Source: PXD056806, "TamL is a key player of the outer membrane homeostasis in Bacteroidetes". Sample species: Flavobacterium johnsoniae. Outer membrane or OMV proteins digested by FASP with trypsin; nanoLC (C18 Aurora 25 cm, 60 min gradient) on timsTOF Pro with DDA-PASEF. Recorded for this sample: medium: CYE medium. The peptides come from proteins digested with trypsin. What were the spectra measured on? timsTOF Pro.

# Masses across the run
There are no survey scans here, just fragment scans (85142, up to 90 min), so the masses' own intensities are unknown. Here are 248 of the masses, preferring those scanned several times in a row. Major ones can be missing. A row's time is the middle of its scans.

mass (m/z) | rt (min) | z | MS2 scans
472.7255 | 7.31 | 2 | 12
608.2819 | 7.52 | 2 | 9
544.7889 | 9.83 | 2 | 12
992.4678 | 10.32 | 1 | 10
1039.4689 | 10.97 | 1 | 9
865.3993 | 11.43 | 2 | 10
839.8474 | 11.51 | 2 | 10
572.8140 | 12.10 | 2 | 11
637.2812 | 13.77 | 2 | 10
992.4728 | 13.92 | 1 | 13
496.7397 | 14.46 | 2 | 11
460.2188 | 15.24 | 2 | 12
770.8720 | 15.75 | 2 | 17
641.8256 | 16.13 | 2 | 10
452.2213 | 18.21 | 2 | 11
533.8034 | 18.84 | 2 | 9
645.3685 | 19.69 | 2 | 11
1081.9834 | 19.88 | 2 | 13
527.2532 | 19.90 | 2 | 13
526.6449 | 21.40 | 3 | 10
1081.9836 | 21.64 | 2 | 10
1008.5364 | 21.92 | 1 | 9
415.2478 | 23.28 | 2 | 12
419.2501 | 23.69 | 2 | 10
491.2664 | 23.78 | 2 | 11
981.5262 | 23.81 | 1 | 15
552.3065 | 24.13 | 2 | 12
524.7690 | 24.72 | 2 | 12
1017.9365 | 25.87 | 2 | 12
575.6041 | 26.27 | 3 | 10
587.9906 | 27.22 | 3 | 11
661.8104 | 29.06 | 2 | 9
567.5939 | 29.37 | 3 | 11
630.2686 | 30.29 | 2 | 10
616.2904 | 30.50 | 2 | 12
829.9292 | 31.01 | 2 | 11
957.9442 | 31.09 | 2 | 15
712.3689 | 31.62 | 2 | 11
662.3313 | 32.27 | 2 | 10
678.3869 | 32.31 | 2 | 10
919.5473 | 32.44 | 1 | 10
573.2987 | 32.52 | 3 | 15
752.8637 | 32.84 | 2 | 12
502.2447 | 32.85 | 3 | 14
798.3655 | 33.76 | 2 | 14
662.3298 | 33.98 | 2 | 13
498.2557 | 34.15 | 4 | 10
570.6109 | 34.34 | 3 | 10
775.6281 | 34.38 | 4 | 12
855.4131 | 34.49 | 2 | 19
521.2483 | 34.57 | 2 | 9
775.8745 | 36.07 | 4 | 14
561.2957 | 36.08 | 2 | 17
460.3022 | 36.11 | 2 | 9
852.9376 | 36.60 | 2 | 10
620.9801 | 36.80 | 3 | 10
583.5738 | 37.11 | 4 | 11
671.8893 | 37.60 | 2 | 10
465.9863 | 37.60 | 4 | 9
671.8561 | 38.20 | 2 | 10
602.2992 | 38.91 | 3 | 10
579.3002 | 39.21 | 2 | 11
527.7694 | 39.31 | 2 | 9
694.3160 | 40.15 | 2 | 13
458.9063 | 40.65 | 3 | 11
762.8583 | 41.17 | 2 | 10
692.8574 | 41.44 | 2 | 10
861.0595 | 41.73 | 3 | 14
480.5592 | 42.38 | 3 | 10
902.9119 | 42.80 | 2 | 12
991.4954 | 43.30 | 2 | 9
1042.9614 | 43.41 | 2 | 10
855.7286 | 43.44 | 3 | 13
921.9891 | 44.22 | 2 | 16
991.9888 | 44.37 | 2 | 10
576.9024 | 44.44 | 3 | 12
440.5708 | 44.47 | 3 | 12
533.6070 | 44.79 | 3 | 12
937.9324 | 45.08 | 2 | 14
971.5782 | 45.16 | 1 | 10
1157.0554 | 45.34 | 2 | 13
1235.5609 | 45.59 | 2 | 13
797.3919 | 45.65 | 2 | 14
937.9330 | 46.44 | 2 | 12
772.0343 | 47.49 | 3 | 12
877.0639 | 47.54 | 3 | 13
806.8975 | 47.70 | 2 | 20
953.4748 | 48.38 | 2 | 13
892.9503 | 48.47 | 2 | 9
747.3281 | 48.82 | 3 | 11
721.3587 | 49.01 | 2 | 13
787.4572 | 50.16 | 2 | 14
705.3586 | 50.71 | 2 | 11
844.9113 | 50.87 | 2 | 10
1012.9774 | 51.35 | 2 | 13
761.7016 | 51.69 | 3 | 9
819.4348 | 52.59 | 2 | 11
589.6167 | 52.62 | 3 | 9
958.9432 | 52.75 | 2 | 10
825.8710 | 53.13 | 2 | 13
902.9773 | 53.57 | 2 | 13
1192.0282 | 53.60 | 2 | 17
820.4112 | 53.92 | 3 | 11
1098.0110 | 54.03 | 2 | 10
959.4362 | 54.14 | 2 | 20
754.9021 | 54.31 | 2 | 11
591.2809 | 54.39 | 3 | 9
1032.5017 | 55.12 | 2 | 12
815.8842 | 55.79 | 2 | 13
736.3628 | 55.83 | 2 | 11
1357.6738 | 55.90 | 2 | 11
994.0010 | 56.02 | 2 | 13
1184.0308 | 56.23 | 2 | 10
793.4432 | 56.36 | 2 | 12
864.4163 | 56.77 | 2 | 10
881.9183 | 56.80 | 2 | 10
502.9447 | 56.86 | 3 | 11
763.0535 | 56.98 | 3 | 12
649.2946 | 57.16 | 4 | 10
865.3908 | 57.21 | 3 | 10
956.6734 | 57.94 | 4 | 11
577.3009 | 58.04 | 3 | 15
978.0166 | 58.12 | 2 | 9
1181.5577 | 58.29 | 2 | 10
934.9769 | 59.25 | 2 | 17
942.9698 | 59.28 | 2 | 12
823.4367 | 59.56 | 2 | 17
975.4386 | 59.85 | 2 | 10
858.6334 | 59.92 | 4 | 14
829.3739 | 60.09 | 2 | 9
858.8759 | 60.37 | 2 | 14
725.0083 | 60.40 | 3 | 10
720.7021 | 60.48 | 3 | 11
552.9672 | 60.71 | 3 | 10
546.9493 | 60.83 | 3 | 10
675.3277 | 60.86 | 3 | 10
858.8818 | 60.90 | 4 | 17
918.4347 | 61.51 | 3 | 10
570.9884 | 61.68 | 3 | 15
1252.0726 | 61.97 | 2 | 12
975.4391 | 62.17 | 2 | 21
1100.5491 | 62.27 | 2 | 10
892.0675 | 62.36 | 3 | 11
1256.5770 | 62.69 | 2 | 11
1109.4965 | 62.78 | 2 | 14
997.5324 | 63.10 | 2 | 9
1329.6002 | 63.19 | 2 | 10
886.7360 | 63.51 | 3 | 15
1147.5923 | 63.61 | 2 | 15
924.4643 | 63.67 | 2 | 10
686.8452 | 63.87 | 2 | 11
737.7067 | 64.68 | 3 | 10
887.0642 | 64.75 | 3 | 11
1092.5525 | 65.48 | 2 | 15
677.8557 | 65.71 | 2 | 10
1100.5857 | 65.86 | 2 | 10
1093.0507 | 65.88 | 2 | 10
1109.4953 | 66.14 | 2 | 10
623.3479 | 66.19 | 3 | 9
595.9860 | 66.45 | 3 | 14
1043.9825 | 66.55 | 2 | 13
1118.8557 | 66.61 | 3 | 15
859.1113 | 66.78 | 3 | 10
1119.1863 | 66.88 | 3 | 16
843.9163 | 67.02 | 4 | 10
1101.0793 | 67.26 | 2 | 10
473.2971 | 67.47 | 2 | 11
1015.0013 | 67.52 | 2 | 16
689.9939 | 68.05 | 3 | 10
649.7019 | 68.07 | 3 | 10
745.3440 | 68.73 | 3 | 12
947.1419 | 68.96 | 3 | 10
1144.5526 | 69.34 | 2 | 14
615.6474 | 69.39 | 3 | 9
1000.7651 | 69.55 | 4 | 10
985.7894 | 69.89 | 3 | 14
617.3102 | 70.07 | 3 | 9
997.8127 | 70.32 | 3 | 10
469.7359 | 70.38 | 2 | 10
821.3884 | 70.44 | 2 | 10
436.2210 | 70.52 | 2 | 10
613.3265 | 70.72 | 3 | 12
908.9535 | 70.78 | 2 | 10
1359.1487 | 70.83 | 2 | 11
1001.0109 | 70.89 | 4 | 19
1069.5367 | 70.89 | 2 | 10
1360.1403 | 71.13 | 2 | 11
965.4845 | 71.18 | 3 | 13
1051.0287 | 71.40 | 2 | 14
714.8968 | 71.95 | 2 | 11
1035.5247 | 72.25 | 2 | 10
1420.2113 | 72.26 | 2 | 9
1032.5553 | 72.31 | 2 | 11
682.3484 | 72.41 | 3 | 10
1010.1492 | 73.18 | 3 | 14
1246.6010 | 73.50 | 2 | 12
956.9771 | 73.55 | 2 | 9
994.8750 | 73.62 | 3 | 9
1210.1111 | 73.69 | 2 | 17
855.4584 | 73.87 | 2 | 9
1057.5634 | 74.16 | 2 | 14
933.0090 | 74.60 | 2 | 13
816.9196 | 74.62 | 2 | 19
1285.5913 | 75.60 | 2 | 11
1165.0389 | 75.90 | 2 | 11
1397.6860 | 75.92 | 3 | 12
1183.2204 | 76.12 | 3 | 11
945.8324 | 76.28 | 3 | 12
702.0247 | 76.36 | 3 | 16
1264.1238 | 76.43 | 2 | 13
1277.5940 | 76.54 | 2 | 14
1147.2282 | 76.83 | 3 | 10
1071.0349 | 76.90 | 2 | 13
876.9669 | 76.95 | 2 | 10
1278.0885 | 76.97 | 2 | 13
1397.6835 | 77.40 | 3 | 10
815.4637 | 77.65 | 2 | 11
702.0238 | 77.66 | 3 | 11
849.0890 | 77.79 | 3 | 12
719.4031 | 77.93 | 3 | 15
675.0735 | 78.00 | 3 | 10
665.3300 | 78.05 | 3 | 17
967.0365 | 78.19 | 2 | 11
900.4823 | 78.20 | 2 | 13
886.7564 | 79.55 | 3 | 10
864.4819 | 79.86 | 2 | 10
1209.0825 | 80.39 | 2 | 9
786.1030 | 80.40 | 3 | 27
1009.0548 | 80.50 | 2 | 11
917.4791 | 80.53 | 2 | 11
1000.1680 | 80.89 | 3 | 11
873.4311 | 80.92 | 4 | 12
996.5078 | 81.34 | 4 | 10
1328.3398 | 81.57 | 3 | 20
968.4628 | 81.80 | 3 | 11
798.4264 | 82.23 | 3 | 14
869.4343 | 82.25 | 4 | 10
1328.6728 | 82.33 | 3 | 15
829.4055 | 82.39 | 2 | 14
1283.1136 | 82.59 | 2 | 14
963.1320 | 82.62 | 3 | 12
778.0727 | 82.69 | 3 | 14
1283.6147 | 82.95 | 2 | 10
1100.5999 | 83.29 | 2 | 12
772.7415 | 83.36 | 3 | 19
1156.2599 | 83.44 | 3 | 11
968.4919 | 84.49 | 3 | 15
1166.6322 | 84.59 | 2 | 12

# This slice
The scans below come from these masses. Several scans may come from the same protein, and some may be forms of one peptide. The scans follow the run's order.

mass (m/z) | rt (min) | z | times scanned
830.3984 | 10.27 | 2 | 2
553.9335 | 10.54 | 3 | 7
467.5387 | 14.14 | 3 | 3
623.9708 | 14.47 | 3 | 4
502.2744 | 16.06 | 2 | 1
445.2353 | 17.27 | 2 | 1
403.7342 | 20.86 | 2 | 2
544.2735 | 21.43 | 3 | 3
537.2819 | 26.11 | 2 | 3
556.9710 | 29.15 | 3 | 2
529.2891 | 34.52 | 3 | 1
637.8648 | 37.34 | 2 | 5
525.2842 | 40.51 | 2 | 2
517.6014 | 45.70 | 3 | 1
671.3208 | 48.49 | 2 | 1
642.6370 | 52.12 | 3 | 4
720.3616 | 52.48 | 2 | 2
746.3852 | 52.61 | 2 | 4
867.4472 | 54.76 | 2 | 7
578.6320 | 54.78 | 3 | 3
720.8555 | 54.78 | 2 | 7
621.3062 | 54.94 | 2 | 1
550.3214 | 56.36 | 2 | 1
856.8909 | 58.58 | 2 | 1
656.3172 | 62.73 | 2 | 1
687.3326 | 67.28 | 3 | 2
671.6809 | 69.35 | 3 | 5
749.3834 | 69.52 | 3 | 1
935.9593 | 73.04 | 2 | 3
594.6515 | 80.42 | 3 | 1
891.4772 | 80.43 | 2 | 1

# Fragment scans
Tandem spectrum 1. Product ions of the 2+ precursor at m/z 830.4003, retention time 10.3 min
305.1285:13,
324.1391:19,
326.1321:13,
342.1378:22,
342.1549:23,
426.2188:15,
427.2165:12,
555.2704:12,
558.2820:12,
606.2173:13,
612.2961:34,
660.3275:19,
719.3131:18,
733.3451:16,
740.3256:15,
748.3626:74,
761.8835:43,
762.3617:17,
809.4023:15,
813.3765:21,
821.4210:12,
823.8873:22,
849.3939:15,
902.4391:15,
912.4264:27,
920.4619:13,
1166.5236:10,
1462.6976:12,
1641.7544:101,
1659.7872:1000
Best hit: HGFGGVGQATHGQHNR (confident, 99%)
Explained peaks:
* 324.14 = b(3)-H2O
* 342.15 = b(3)
* 426.22 = y(3)
* 555.27 = b(6)
* 612.30 = b(7)
* 733.35 = y(14)^2+
* 748.36 = y(6)
* 849.39 = y(7)
* 902.44 = y(8)-H2O
* 912.43 = b(10)
* 920.46 = y(8)
* 1659.79 = p

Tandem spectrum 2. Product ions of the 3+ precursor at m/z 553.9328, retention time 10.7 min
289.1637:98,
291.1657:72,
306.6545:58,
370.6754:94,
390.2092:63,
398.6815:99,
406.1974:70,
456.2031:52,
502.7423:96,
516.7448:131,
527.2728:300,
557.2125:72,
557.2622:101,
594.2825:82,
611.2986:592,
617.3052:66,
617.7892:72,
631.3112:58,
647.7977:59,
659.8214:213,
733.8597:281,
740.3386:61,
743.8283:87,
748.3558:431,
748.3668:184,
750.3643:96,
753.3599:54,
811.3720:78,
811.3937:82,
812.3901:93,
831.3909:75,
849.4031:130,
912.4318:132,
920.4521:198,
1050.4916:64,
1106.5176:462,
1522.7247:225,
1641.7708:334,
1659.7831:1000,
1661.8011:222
Same neutral mass as scan 1, in a different charge state and at about the same time. Shared peaks include that scan's b(10), y(6), y(7) and y(8).
Best hit: HGFGGVGQATHGQHNR (confident, 99%)
Explained peaks:
* 289.16 = y(2)
* 370.68 = b(8)^2+
* 406.20 = b(9)^2+
* 456.20 = b(5)
* 516.74 = b(11)-NH3^2+
* 594.28 = b(7)-H2O
* 611.30 = y(5)
* 617.79 = b(13)^2+
* 631.31 = y(12)^2+
* 659.82 = y(13)^2+
* 740.34 = b(8)
* 748.36 = y(6)
* 753.36 = y(15)-NH3^2+
* 811.39 = b(9)
* 831.39 = y(7)-H2O
* 849.40 = y(7)
* 912.43 = b(10)
* 920.45 = y(8)
* 1106.52 = b(12)
* 1522.72 = y(15)
* 1659.78 = p

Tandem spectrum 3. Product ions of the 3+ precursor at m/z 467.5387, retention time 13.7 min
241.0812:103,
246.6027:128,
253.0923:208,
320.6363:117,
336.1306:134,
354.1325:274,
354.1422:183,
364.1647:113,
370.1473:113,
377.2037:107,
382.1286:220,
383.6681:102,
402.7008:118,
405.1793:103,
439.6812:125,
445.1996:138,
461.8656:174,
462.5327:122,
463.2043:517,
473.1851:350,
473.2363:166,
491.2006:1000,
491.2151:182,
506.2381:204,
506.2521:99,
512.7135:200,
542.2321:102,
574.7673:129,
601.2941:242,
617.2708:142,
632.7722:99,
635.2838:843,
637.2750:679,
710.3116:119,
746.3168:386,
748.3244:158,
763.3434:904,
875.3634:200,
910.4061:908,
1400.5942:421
Best hit: HDTHFQEEMAR (confident, 99%)
Explained peaks:
* 253.09 = b(2)
* 336.13 = b(3)-H2O
* 354.14 = b(3)
* 377.20 = y(3)
* 383.67 = b(6)^2+
* 405.18 = int(FQE)
* 439.68 = b(7)-NH3^2+
* 461.87 = p-NH3^3+
* 463.20 = a(4)
* 473.19 = b(4)-H2O
* 491.20 = b(4)
* 506.24 = y(4)
* 512.71 = b(8)^2+
* 574.77 = y(9)^2+
* 617.27 = y(5)-H2O
* 635.28 = y(5)
* 746.32 = y(6)-NH3
* 748.32 = b(6)-H2O
* 763.34 = y(6)
* 910.41 = y(7)

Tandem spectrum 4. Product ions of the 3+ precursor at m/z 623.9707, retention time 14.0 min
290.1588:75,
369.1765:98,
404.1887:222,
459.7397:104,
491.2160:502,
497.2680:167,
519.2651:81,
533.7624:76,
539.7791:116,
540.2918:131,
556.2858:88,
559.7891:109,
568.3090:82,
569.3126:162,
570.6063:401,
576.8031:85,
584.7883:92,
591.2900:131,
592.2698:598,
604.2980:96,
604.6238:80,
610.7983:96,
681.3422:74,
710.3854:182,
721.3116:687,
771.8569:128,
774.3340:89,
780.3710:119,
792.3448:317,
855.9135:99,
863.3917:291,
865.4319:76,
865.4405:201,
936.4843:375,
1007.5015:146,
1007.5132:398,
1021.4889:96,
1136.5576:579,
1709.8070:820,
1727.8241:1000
Best hit: M[Oxidation]NAYLKEIADLC[Carbamidomethyl]GIDK (possible, 45%); AAPAAEKAPEAAAETSNGGR with an M+1 precursor (unlikely, 20%)
The evidence is split between these peptides.
Explained peaks, taking the likeliest candidate:
* 592.27 = y(5)

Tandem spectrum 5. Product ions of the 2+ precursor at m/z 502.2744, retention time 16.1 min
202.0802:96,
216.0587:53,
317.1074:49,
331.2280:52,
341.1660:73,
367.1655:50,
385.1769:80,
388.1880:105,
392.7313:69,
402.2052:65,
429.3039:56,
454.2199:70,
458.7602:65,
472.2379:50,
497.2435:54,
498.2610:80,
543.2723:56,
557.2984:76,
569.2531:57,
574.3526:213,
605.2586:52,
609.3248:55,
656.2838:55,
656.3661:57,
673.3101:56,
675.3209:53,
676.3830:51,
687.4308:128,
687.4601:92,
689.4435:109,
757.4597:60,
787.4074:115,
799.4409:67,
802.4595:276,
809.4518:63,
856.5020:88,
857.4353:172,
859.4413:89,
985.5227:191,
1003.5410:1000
Best hit: SNDIKDLAK (confident, 99%)
Explained peaks:
* 202.08 = b(2)
* 317.11 = b(3)
* 331.23 = y(3)
* 392.73 = y(7)-H2O^2+
* 458.76 = y(8)^2+
* 472.24 = int(DIKD)
* 574.35 = y(5)
* 656.28 = b(6)-NH3
* 673.31 = b(6)
* 687.43 = y(6)
* 802.46 = y(7)
* 857.44 = b(8)
* 1003.54 = p

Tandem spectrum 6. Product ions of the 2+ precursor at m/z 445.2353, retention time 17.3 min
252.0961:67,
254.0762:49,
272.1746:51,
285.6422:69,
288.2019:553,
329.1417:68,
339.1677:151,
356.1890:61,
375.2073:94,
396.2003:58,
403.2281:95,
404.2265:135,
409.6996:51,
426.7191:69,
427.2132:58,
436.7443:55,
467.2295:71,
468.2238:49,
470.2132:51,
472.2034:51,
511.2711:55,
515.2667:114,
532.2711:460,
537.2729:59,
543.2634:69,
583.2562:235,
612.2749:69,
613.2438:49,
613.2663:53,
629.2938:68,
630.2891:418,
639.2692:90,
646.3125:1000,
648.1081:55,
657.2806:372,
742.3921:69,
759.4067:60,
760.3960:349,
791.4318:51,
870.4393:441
Best hit: no peptide assigned

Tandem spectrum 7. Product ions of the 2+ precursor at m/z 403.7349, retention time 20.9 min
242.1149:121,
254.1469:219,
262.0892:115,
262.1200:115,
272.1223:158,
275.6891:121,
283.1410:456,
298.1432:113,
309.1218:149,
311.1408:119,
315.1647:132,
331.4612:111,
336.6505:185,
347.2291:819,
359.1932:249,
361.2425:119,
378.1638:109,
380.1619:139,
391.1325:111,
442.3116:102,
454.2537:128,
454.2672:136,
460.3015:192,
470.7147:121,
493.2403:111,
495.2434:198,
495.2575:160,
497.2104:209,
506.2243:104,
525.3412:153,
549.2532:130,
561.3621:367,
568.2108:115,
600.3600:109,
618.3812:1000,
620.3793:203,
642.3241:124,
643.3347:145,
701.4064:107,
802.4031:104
Best hit: STGTISLK (probable, 90%)
Explained peaks:
* 347.23 = y(3)
* 359.19 = int(GTIS)
* 561.36 = y(5)
* 600.36 = y(6)-H2O
* 618.38 = y(6)
* 701.41 = y(7)-H2O

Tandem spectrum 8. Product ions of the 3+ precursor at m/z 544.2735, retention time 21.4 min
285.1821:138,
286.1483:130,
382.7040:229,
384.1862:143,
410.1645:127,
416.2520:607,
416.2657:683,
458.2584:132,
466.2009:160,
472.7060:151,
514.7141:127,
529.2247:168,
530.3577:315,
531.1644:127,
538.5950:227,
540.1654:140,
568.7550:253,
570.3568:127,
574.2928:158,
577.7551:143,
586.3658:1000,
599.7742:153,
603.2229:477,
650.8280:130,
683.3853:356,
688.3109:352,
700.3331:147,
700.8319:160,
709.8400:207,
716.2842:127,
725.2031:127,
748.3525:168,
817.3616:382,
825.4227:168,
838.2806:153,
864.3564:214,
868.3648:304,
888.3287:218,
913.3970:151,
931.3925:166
Best hit: TIKDDDENNGLIQR (probable, 90%)
Explained peaks:
* 286.15 = y(2)-NH3
* 416.27 = y(3)
* 458.26 = b(4)
* 466.20 = b(8)^2+
* 514.71 = b(9)-NH3^2+
* 538.60 = p-NH3^3+
* 586.37 = y(5)
* 683.39 = y(6)-NH3
* 688.31 = b(6)
* 700.33 = y(12)-NH3^2+
* 700.83 = y(12)-NH3^2+ isotope
* 817.36 = b(7)
* 913.40 = b(8)-H2O
* 931.39 = b(8)

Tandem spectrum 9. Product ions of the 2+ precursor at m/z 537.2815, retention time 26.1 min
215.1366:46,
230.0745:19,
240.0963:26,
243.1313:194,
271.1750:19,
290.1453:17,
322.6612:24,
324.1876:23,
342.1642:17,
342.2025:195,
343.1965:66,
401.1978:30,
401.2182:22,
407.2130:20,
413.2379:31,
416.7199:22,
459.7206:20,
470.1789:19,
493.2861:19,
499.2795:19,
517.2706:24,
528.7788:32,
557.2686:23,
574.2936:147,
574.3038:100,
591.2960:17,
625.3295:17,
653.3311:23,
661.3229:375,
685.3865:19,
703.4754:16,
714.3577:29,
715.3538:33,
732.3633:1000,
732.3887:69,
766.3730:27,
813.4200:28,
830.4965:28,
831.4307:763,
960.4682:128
Best hit: LEVASGNIDR (confident, 99%)
Explained peaks:
* 215.14 = a(2)
* 243.13 = b(2)
* 290.15 = y(2)
* 324.19 = b(3)-H2O
* 342.20 = b(3)
* 407.21 = y(8)-H2O^2+
* 413.24 = b(4)
* 517.27 = y(4)
* 557.27 = y(5)-NH3
* 574.29 = y(5)
* 653.33 = b(7)-H2O
* 661.32 = y(6)
* 714.36 = y(7)-H2O
* 732.36 = y(7)
* 813.42 = y(8)-H2O
* 831.43 = y(8)
* 960.47 = y(9)

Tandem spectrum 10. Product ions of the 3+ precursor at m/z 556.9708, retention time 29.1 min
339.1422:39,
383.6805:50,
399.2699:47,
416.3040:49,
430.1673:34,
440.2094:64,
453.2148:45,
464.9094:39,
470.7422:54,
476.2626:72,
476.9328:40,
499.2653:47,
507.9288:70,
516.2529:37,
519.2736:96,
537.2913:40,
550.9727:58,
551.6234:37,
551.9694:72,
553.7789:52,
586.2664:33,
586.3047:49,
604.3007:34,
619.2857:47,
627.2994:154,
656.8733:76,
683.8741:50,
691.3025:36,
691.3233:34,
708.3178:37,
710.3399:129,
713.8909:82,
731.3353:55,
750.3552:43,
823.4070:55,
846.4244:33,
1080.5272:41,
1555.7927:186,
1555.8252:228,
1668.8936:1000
Best hit: IENHRDNLNFLKR (confident, 99%)
Explained peaks:
* 399.27 = y(3)-NH3
* 416.30 = y(3)
* 440.21 = b(7)^2+
* 476.26 = y(11)^3+
* 499.27 = int(RDNL)
* 519.27 = y(12)^3+
* 550.97 = p-H2O^3+
* 553.78 = b(9)^2+
* 627.30 = b(10)^2+
* 656.87 = y(10)^2+
* 713.89 = y(11)^2+
* 1555.79 = y(12)
* 1668.89 = p

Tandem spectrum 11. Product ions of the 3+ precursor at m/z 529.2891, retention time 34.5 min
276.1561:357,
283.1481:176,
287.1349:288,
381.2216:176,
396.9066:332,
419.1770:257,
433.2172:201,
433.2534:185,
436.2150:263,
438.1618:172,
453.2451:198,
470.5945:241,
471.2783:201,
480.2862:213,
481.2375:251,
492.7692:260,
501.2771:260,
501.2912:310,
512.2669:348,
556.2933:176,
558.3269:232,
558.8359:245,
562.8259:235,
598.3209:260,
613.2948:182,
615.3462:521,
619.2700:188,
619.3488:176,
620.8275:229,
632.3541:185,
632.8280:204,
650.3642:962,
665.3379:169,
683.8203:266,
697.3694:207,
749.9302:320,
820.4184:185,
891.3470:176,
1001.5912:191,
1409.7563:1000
Best hit: SAQANLANAKLEVEK (possible, 60%)
Explained peaks:
* 276.16 = y(2)
* 287.13 = b(3)
* 492.77 = y(9)-NH3^2+
* 501.29 = y(9)^2+
* 650.36 = y(12)^2+
* 1409.76 = y(13)-H2O

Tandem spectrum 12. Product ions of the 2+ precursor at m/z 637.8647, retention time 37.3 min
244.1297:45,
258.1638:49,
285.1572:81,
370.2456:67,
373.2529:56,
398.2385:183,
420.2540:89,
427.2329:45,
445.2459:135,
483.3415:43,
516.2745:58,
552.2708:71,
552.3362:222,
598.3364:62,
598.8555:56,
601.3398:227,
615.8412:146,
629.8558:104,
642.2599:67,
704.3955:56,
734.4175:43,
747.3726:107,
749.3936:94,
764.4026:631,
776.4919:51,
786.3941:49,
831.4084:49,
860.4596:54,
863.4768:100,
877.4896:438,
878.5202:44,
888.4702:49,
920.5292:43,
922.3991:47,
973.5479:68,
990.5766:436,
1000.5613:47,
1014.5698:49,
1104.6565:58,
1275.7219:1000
Best hit: GNILLYRPSNK (confident, 99%)
Explained peaks:
* 244.13 = y(2)-NH3
* 285.16 = b(3)
* 370.25 = a(4)
* 398.24 = b(4)
* 427.23 = y(4)-H2O
* 445.25 = y(4)
* 552.34 = y(9)^2+
* 601.34 = y(5)
* 747.37 = y(6)-NH3
* 764.40 = y(6)
* 860.46 = y(7)-NH3
* 877.49 = y(7)
* 973.55 = y(8)-NH3
* 990.58 = y(8)
* 1014.57 = b(9)

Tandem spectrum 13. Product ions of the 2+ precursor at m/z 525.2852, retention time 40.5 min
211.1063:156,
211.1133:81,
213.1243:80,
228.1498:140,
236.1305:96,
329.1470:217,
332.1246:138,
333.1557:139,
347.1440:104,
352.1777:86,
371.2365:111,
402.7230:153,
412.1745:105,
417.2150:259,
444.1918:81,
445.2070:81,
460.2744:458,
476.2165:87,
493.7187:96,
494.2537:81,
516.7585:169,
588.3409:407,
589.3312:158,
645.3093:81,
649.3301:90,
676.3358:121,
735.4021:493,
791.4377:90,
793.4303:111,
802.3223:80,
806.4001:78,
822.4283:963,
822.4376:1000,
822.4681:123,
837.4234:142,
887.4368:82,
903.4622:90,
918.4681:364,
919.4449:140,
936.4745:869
Best hit: LNSFQAELK (confident, 99%)
Explained peaks:
* 211.11 = b(2)-NH3
* 329.15 = int(QAE)
* 402.72 = y(7)-H2O^2+
* 445.21 = b(4)-NH3
* 460.27 = y(4)
* 476.22 = int(FQAE)
* 588.34 = y(5)
* 735.40 = y(6)
* 822.44 = y(7)
* 903.46 = b(8)
* 918.47 = y(8)-H2O
* 919.44 = y(8)-NH3
* 936.47 = y(8)

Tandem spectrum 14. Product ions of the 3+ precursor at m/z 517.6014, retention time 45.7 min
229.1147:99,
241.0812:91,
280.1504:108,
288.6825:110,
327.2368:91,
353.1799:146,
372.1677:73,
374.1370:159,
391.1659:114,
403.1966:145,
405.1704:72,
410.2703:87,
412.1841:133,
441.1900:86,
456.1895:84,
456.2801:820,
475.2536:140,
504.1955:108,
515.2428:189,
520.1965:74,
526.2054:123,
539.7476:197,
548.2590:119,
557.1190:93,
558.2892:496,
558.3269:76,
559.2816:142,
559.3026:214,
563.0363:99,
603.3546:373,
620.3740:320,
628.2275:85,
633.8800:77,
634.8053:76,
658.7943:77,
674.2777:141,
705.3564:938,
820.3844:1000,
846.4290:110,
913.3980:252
Best hit: KVVEFQDFAT[Dehydrated]EQK (likely, 65%); KVVEFQDFATE[Dehydrated]QK (unlikely, 25%)
The doubt is over which residue is modified.
Explained peaks, taking the likeliest candidate:
* 327.24 = b(3)
* 353.18 = y(6)^2+
* 412.18 = int(AT[Dehydrated]EQ)
* 456.28 = b(4)
* 475.25 = int(VVEF)
* 539.75 = y(9)-NH3^2+
* 548.26 = y(9)^2+
* 558.29 = y(5)
* 603.35 = b(5)
* 705.36 = y(6)
* 820.38 = y(7)
* 846.43 = b(7)

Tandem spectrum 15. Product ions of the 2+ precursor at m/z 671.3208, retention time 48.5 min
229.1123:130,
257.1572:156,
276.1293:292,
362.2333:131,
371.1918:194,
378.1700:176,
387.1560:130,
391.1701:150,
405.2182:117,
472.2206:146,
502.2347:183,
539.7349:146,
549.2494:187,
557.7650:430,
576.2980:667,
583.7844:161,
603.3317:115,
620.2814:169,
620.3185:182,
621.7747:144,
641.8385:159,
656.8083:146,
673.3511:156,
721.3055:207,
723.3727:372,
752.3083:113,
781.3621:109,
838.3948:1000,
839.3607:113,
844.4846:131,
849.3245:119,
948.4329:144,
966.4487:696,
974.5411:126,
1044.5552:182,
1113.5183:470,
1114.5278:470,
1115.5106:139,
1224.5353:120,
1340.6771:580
Best hit: VEFQDFATEQK (confident, 99%)
Explained peaks:
* 576.30 = y(5)
* 621.77 = y(10)^2+
* 723.37 = y(6)
* 838.39 = y(7)
* 948.43 = y(8)-H2O
* 966.45 = y(8)
* 1113.52 = y(9)
* 1114.53 = y(9) isotope
* 1224.54 = y(10)-H2O

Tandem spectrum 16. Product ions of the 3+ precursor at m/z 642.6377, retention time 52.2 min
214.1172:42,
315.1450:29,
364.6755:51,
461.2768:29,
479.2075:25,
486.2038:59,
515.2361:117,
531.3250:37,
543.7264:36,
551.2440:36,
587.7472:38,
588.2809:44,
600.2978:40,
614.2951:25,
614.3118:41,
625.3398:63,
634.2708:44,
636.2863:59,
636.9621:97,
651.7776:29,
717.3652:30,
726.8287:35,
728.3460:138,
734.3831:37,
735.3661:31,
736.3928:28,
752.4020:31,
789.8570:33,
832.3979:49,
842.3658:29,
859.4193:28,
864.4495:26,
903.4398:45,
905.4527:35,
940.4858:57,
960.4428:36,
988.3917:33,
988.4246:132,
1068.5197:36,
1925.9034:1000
Best hit: GRWDVNMEWQYEGKK (confident, 99%)
Explained peaks:
* 364.68 = b(6)^2+
* 461.28 = y(4)
* 486.20 = b(8)-NH3^2+
* 515.24 = b(4)
* 587.75 = b(9)^2+
* 614.31 = b(5)
* 636.96 = p-NH3^3+
* 651.78 = b(10)^2+
* 728.35 = b(6)
* 734.38 = y(6)-H2O
* 735.37 = y(6)-NH3
* 752.40 = y(6)
* 842.37 = b(7)-NH3
* 988.42 = b(8)
* 1925.90 = p

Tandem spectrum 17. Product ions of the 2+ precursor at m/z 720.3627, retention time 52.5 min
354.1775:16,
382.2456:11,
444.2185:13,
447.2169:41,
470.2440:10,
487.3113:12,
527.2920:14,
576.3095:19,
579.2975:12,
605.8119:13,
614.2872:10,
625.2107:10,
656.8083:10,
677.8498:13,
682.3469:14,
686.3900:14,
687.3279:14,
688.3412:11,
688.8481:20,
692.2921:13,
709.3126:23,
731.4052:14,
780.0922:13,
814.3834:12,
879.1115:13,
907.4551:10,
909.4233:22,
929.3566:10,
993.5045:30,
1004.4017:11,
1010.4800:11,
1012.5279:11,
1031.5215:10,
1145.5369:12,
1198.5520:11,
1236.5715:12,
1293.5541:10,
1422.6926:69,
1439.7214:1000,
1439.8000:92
Best hit: KIGMTSIFDENGK (probable, 90%)
Explained peaks:
* 447.22 = y(4)
* 692.29 = y(6)-NH3
* 709.31 = y(6)
* 731.41 = b(7)
* 909.42 = y(8)
* 993.50 = b(9)
* 1010.48 = y(9)
* 1198.55 = y(11)
* 1236.57 = b(11)
* 1439.72 = p

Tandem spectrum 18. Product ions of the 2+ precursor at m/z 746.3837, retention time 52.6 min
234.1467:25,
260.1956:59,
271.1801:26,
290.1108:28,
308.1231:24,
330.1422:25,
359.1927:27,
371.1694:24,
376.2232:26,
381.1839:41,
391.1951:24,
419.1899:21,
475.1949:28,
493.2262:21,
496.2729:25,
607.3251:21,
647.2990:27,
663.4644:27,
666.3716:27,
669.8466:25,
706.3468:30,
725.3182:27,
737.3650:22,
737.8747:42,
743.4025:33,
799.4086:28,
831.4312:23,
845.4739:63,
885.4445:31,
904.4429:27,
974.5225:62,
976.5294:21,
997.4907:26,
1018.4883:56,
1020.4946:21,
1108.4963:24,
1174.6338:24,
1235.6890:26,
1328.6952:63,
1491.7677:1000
Best hit: YPGTVEGTVNVDIK (confident, 99%)
Explained peaks:
* 260.20 = y(2)
* 391.20 = a(4)
* 419.19 = b(4)
* 607.33 = y(12)-H2O^2+
* 647.30 = b(6)
* 737.87 = p-NH3^2+
* 845.47 = y(8)
* 904.44 = b(9)
* 974.52 = y(9)
* 1018.49 = b(10)
* 1174.63 = y(11)
* 1328.70 = y(13)
* 1491.77 = p

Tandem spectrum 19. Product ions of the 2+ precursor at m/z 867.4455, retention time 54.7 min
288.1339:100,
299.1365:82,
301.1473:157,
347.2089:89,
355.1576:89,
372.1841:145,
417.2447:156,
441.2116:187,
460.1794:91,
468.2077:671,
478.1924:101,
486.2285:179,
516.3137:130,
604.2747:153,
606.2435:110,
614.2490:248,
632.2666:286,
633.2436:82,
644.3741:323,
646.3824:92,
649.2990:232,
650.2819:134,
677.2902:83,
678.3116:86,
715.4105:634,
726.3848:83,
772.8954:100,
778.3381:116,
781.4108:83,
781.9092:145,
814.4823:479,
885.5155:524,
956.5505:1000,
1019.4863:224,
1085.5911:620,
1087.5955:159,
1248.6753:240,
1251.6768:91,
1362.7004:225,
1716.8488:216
Best hit: TAQANYEAAVAQVAQAK (confident, 99%)
Explained peaks:
* 301.15 = b(3)
* 355.16 = b(4)-NH3
* 372.18 = b(4)
* 417.24 = y(4)
* 478.19 = int(ANYE)
* 486.23 = b(5)
* 516.31 = y(5)
* 632.27 = b(6)-NH3
* 644.37 = y(6)
* 649.30 = b(6)
* 715.41 = y(7)
* 772.90 = y(15)-NH3^2+
* 778.34 = b(7)
* 781.41 = y(15)^2+
* 781.91 = y(15)^2+ isotope
* 814.48 = y(8)
* 885.52 = y(9)
* 956.55 = y(10)
* 1019.49 = b(10)
* 1085.59 = y(11)
* 1248.68 = y(12)
* 1362.70 = y(13)

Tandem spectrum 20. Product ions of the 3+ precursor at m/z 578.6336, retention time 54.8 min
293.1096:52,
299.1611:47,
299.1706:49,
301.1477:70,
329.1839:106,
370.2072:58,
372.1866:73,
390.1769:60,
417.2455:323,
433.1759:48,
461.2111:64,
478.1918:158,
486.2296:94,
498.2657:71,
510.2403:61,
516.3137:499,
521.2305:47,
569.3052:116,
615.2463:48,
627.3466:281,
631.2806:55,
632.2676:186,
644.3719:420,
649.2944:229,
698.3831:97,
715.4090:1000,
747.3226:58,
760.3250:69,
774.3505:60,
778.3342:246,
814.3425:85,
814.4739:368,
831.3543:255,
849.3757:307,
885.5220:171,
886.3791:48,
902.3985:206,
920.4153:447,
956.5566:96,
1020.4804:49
The same neutral mass as scan 19, in a different charge state and at about the same time. Recurring here: that scan's b(7), y(4), y(5), y(6), y(7), y(8), y(9) and y(10).
Best hit: TAQANYEAAVAQVAQAK (confident, 99%)
Explained peaks:
* 299.17 = int(VAQ)
* 301.15 = b(3)
* 329.18 = y(3)-NH3
* 370.21 = int(AVAQ)
* 372.19 = b(4)
* 417.25 = y(4)
* 478.19 = int(ANYE)
* 486.23 = b(5)
* 516.31 = y(5)
* 627.35 = y(6)-NH3
* 631.28 = b(6)-H2O
* 632.27 = b(6)-NH3
* 644.37 = y(6)
* 649.29 = b(6)
* 698.38 = y(7)-NH3
* 715.41 = y(7)
* 760.33 = b(7)-H2O
* 778.33 = b(7)
* 814.47 = y(8)
* 831.35 = b(8)-H2O
* 849.38 = b(8)
* 885.52 = y(9)
* 902.40 = b(9)-H2O
* 920.42 = b(9)
* 956.56 = y(10)

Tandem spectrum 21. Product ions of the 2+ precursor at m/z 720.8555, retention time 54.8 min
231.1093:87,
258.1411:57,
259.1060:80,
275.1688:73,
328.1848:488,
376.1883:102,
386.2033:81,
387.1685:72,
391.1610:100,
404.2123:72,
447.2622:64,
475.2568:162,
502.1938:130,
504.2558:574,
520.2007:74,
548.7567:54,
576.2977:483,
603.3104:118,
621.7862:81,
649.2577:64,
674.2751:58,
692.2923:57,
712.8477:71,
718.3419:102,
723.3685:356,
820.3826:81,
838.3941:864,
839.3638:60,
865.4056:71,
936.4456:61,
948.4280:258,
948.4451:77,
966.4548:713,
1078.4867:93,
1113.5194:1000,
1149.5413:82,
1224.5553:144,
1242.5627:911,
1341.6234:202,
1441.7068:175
Relative to scan 15, the neutral mass is about 99.07 Da heavier. Recurring here: scan 15's y(5), y(6), y(7), y(8), y(9) and y(10)^2+.
Best hit: VVEFQDFATEQK (confident, 99%)
Explained peaks:
* 258.14 = y(2)-NH3
* 275.17 = y(2)
* 328.18 = b(3)
* 376.19 = int(VEF)
* 386.20 = y(3)-H2O
* 391.16 = int(FQD)
* 404.21 = y(3)
* 447.26 = a(4)
* 475.26 = b(4)
* 520.20 = int(EFQD)
* 548.76 = y(9)-NH3^2+
* 576.30 = y(5)
* 603.31 = b(5)
* 621.79 = y(10)^2+
* 718.34 = b(6)
* 723.37 = y(6)
* 820.38 = y(7)-H2O
* 838.39 = y(7)
* 865.41 = b(7)
* 936.45 = b(8)
* 948.45 = y(8)-H2O
* 966.45 = y(8)
* 1113.52 = y(9)
* 1224.56 = y(10)-H2O
* 1242.56 = y(10)
* 1341.62 = y(11)

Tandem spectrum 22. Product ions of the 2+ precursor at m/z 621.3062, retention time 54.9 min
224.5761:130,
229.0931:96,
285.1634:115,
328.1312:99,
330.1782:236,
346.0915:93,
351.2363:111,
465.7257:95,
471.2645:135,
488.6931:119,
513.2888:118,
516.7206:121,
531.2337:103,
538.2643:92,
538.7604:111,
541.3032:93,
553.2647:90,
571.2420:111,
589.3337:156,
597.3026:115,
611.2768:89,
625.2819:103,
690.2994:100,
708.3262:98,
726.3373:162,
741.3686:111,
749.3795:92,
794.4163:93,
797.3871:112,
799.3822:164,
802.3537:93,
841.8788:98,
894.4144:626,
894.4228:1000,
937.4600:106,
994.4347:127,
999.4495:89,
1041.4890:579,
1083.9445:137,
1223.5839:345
Best hit: VTFPATFESDK (probable, 90%)
Explained peaks:
* 330.18 = b(3)-H2O
* 625.28 = y(5)
* 708.33 = y(6)-H2O
* 726.34 = y(6)
* 894.42 = y(8)
* 1041.49 = y(9)

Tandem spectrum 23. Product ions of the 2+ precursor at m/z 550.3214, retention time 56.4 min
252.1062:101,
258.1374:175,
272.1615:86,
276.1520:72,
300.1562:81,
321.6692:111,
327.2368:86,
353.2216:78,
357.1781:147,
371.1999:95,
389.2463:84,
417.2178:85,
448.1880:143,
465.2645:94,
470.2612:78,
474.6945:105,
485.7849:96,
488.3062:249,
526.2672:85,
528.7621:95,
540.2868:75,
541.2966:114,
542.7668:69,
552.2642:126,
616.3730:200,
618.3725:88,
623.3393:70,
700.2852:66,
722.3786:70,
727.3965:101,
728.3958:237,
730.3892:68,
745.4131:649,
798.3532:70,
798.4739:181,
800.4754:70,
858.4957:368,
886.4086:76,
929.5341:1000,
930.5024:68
Best hit: AVAIEQVLEK (confident, 99%)
Explained peaks:
* 276.15 = y(2)
* 357.18 = int(EQV)
* 389.25 = y(3)
* 465.26 = y(8)^2+
* 470.26 = int(IEQV)
* 488.31 = y(4)
* 616.37 = y(5)
* 727.40 = y(6)-H2O
* 728.40 = y(6)-NH3
* 745.41 = y(6)
* 858.50 = y(7)
* 929.53 = y(8)

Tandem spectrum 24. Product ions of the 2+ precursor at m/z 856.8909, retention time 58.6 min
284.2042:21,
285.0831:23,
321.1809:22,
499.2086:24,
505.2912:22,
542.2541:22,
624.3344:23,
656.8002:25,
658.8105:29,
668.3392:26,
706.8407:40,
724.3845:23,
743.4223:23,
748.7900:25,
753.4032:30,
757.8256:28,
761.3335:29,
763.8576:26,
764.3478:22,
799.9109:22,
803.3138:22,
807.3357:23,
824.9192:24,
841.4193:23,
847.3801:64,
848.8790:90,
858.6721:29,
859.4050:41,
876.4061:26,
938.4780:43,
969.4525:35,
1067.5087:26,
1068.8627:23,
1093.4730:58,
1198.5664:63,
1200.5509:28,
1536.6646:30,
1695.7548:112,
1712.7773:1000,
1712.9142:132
Best hit: WDVNMEWQYEGKK (probable, 90%)
Explained peaks:
* 624.33 = y(5)
* 656.80 = y(10)^2+
* 763.86 = y(12)^2+
* 938.48 = y(7)
* 1067.51 = y(8)
* 1198.57 = y(9)
* 1712.78 = p

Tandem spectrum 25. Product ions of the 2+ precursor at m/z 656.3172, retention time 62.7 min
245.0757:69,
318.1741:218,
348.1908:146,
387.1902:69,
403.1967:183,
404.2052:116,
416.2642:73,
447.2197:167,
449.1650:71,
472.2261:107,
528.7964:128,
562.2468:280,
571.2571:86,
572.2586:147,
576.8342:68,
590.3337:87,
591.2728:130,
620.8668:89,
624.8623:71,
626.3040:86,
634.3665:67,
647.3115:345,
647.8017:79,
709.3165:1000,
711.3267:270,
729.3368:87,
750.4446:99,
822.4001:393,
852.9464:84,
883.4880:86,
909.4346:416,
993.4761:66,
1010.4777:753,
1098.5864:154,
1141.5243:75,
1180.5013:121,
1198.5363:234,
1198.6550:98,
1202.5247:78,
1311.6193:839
Against scan 17, this peptide measures about 128.09 Da lighter. Recurring here: scan 17's y(4), y(6), y(8), y(9) and y(11).
Best hit: IGMTSIFDENGK (confident, 99%)
Explained peaks:
* 245.08 = int(DE)
* 318.17 = y(3)
* 348.19 = int(SIF)
* 403.20 = b(4)
* 447.22 = y(4)
* 472.23 = b(5)-H2O
* 562.25 = y(5)
* 571.26 = y(10)^2+
* 647.31 = p-H2O^2+
* 647.80 = p-NH3^2+
* 709.32 = y(6)
* 822.40 = y(7)
* 909.43 = y(8)
* 1010.48 = y(9)
* 1141.52 = y(10)
* 1198.54 = y(11)
* 1311.62 = p

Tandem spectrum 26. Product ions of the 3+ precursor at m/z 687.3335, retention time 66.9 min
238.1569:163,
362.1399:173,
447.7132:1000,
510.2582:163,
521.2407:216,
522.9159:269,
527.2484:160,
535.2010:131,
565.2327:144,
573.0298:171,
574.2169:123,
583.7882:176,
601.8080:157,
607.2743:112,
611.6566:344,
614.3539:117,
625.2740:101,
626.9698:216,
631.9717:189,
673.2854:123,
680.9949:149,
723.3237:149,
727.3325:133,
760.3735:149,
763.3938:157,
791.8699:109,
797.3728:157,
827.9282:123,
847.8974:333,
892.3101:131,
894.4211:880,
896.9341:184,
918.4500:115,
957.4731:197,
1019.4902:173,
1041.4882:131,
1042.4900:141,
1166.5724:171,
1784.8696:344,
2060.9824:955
Against scan 22, this peptide measures about 818.38 Da heavier. Shared peaks include scan 22's y(5), y(8) and y(9).
Best hit: FEEEGVKVTFPATFESDK (probable, 90%)
Explained peaks:
* 447.71 = y(8)^2+
* 510.26 = b(9)^2+
* 521.24 = y(9)^2+
* 535.20 = b(4)
* 574.22 = b(5)-H2O
* 583.79 = b(10)^2+
* 607.27 = y(5)-H2O
* 625.27 = y(5)
* 673.29 = b(6)-H2O
* 763.39 = y(14)^2+
* 797.37 = y(7)
* 827.93 = y(15)^2+
* 847.90 = b(15)-NH3^2+
* 894.42 = y(8)
* 918.45 = b(8)
* 1019.49 = b(9)
* 1041.49 = y(9)
* 1042.49 = y(9) isotope
* 1166.57 = b(10)

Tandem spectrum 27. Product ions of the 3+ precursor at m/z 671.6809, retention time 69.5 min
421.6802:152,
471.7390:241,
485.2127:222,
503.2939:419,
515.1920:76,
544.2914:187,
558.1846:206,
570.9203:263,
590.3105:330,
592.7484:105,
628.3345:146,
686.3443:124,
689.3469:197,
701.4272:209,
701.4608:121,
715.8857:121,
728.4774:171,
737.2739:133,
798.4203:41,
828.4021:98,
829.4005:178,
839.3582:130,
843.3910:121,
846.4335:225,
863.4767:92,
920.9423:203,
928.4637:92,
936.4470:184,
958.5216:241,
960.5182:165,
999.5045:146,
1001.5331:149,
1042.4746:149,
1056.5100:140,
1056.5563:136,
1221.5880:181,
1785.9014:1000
Best hit: NIPC[Carbamidomethyl]TVIEAGPC[Carbamidomethyl]VVTQVR (probable, 90%)
Explained peaks:
* 485.21 = b(4)
* 503.29 = y(4)
* 701.43 = y(6)
* 798.42 = b(7)
* 958.52 = y(8)
* 1785.90 = y(16)

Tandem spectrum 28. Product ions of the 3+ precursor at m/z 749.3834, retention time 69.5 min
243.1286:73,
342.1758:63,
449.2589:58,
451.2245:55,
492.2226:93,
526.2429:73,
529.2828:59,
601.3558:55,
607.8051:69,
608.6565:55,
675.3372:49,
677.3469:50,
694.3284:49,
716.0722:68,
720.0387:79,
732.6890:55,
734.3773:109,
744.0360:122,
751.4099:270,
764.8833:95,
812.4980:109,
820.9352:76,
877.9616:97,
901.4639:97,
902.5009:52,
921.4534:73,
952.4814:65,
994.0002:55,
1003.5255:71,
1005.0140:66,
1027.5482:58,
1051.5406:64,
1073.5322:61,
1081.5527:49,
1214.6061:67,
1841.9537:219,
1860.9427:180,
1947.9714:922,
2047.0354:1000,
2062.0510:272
Best hit: AQVSGYLEAIYVKEGDYVNK (probable, 90%)
Explained peaks:
* 607.81 = y(10)^2+
* 820.94 = y(14)^2+
* 952.48 = y(8)
* 1051.54 = y(9)
* 1214.61 = y(10)
* 1860.94 = y(16)
* 1947.97 = y(17)
* 2047.04 = y(18)

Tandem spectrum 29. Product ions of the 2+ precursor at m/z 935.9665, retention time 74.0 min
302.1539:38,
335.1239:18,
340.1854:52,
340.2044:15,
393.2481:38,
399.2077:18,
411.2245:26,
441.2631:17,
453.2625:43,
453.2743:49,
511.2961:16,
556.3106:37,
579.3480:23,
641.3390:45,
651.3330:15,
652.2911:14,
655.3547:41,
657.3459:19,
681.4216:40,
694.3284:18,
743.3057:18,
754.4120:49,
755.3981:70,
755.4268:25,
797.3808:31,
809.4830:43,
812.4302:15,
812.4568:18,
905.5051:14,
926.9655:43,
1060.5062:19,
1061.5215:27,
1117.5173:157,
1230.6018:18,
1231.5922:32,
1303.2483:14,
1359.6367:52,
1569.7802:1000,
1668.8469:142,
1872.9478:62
Best hit: AMVPIEIGGSSGTDYFVK (confident, 99%)
Explained peaks:
* 302.15 = b(3)
* 340.19 = int(PIE)
* 393.25 = y(3)
* 399.21 = b(4)
* 453.27 = int(PIEI)
* 556.31 = y(4)
* 641.34 = b(6)
* 754.41 = b(7)
* 926.97 = p-H2O^2+
* 1060.51 = y(10)
* 1117.52 = y(11)
* 1230.60 = y(12)
* 1359.64 = y(13)
* 1569.78 = y(15)
* 1668.85 = y(16)

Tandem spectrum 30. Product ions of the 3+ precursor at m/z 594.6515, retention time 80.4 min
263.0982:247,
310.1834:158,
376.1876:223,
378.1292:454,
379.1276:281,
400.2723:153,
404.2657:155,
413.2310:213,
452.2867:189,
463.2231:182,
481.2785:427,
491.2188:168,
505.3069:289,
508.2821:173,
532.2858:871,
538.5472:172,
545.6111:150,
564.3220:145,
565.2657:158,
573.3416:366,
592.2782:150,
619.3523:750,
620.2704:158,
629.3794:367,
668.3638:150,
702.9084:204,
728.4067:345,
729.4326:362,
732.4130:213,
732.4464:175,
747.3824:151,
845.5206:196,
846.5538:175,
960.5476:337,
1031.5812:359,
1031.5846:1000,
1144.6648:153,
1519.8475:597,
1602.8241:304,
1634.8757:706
Best hit: FDDFLLADILNTTKR (confident, 99%)
Explained peaks:
* 310.18 = y(5)^2+
* 376.19 = int(DFL)
* 378.13 = b(3)
* 404.27 = y(3)
* 505.31 = y(4)
* 564.32 = y(10)-NH3^2+
* 619.35 = y(5)
* 620.27 = b(5)-H2O
* 629.38 = y(11)^2+
* 702.91 = y(12)^2+
* 845.52 = y(7)
* 960.55 = y(8)
* 1031.58 = y(9)
* 1144.66 = y(10)
* 1519.85 = y(13)
* 1634.88 = y(14)

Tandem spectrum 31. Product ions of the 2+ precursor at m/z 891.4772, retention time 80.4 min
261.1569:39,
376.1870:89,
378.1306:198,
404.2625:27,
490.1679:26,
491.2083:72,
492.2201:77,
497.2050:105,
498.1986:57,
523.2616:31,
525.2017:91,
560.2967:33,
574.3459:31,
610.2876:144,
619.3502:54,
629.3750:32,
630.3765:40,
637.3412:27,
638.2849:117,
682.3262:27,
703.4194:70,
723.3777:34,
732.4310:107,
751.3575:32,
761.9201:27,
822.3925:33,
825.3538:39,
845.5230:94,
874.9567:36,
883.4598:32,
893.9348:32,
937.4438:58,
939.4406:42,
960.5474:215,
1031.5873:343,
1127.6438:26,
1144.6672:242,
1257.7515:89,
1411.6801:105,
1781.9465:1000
Same neutral mass as scan 30, in a different charge state and at about the same time. Shared peaks include scan 30's b(3), y(3), y(5), y(7), y(8), y(9), y(10) and y(11)^2+.
Best hit: FDDFLLADILNTTKR (confident, 99%)
Explained peaks:
* 376.19 = int(DFL)
* 378.13 = b(3)
* 404.26 = y(3)
* 497.21 = a(4)
* 525.20 = b(4)
* 610.29 = a(5)
* 619.35 = y(5)
* 629.38 = y(11)^2+
* 638.28 = b(5)
* 732.43 = y(6)
* 751.36 = b(6)
* 822.39 = b(7)
* 845.52 = y(7)
* 937.44 = b(8)
* 960.55 = y(8)
* 1031.59 = y(9)
* 1127.64 = y(10)-NH3
* 1144.67 = y(10)
* 1257.75 = y(11)
* 1781.95 = p

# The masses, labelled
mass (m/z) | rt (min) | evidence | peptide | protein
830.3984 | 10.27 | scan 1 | HGFGGVGQATHGQHNR | rplC
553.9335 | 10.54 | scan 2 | HGFGGVGQATHGQHNR | rplC
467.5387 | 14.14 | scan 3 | HDTHFQEEMAR | Cytochrome C oxidase Cbb3 (A5FGU4)
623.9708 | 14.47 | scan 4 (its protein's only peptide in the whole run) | M[Oxidation]NAYLKEIADLC[Carbamidomethyl]GIDK (only a guess) | Site-specific recombinase XerD (A0A1M5Q406), if the peptide is right (rests on one peptide)
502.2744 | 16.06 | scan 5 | SNDIKDLAK | ADP-ribosylglycohydrolase (A0A1M5RZ48)
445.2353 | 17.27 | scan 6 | no label | -
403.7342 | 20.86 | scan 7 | STGTISLK | Efflux transporter, RND family, MFP subunit (A5FEW7)
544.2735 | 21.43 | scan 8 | TIKDDDENNGLIQR | corA
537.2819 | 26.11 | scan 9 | LEVASGNIDR | Efflux transporter, RND family, MFP subunit (A5FEW7)
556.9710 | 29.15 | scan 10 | IENHRDNLNFLKR | corA
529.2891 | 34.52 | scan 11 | SAQANLANAKLEVEK (uncertain) | Efflux transporter, RND family, MFP subunit (A5FEW7), if the peptide is right
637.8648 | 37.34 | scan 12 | GNILLYRPSNK | Cytochrome C oxidase Cbb3 (A5FGU4)
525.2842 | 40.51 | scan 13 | LNSFQAELK | Cof-like hydrolase (A0A1M5VXY7)
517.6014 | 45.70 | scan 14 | KVVEFQDFAT[Dehydrated]EQK (site uncertain) | rplC
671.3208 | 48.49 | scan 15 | VEFQDFATEQK | rplC
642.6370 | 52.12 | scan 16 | GRWDVNMEWQYEGKK | Cytochrome C oxidase Cbb3 (A5FGU4)
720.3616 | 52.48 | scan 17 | KIGMTSIFDENGK | rplC
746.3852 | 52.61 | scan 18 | YPGTVEGTVNVDIK | Efflux transporter, RND family, MFP subunit (A5FEW7)
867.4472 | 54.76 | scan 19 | TAQANYEAAVAQVAQAK | Efflux transporter, RND family, MFP subunit (A5FEW7)
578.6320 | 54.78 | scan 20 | TAQANYEAAVAQVAQAK | Efflux transporter, RND family, MFP subunit (A5FEW7)
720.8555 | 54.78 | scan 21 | VVEFQDFATEQK | rplC
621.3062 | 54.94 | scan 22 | VTFPATFESDK | Cytochrome C oxidase Cbb3 (A5FGU4)
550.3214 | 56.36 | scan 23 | AVAIEQVLEK | Cof-like hydrolase (A0A1M5VXY7)
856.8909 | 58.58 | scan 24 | WDVNMEWQYEGKK | Cytochrome C oxidase Cbb3 (A5FGU4)
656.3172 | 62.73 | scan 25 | IGMTSIFDENGK | rplC
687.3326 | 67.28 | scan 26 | FEEEGVKVTFPATFESDK | Cytochrome C oxidase Cbb3 (A5FGU4)
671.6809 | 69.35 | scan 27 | NIPC[Carbamidomethyl]TVIEAGPC[Carbamidomethyl]VVTQVR | rplC
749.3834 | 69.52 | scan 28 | AQVSGYLEAIYVKEGDYVNK | Efflux transporter, RND family, MFP subunit (A5FEW7)
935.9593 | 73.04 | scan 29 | AMVPIEIGGSSGTDYFVK | Efflux transporter, RND family, MFP subunit (A5FEW7)
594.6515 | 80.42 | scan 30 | FDDFLLADILNTTKR | corA
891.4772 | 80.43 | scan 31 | FDDFLLADILNTTKR | corA

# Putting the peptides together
- Scans 1, 2, 14, 15, 17, 21, 25 and 27: 7 peptides of Large ribosomal subunit protein uL3 (rplC, A5FMY1). These scans cover residues 8-38, 78-90 and 124-139 of its 205 residues.
- Scans 3, 12, 16, 22, 24 and 26: 6 peptides of Cytochrome C oxidase Cbb3 (Fjoh_2540, A5FGU4). These scans cover residues 45-55, 70-87, 90-100 and 125-139 of its 149 residues.
- Scans 7, 9, 18, 19, 20, 28 and 29: 6 peptides of Efflux transporter, RND family, MFP subunit (Fjoh_3228, A5FEW7). These scans cover residues 60-93, 149-165, 256-273 and 327-344 of its 378 residues. Scan 11 may belong here too.
- Scans 8, 10, 30 and 31: 3 peptides of Magnesium transport protein CorA (corA, A0A1M5M5I4). These scans cover residues 83-97, 212-224 and 238-251 of its 357 residues.
- Scans 13 and 23: 2 peptides of Cof-like hydrolase (SAMN05444388_12112, A0A1M5VXY7). These scans cover residues 129-137 and 201-210 of its 281 residues.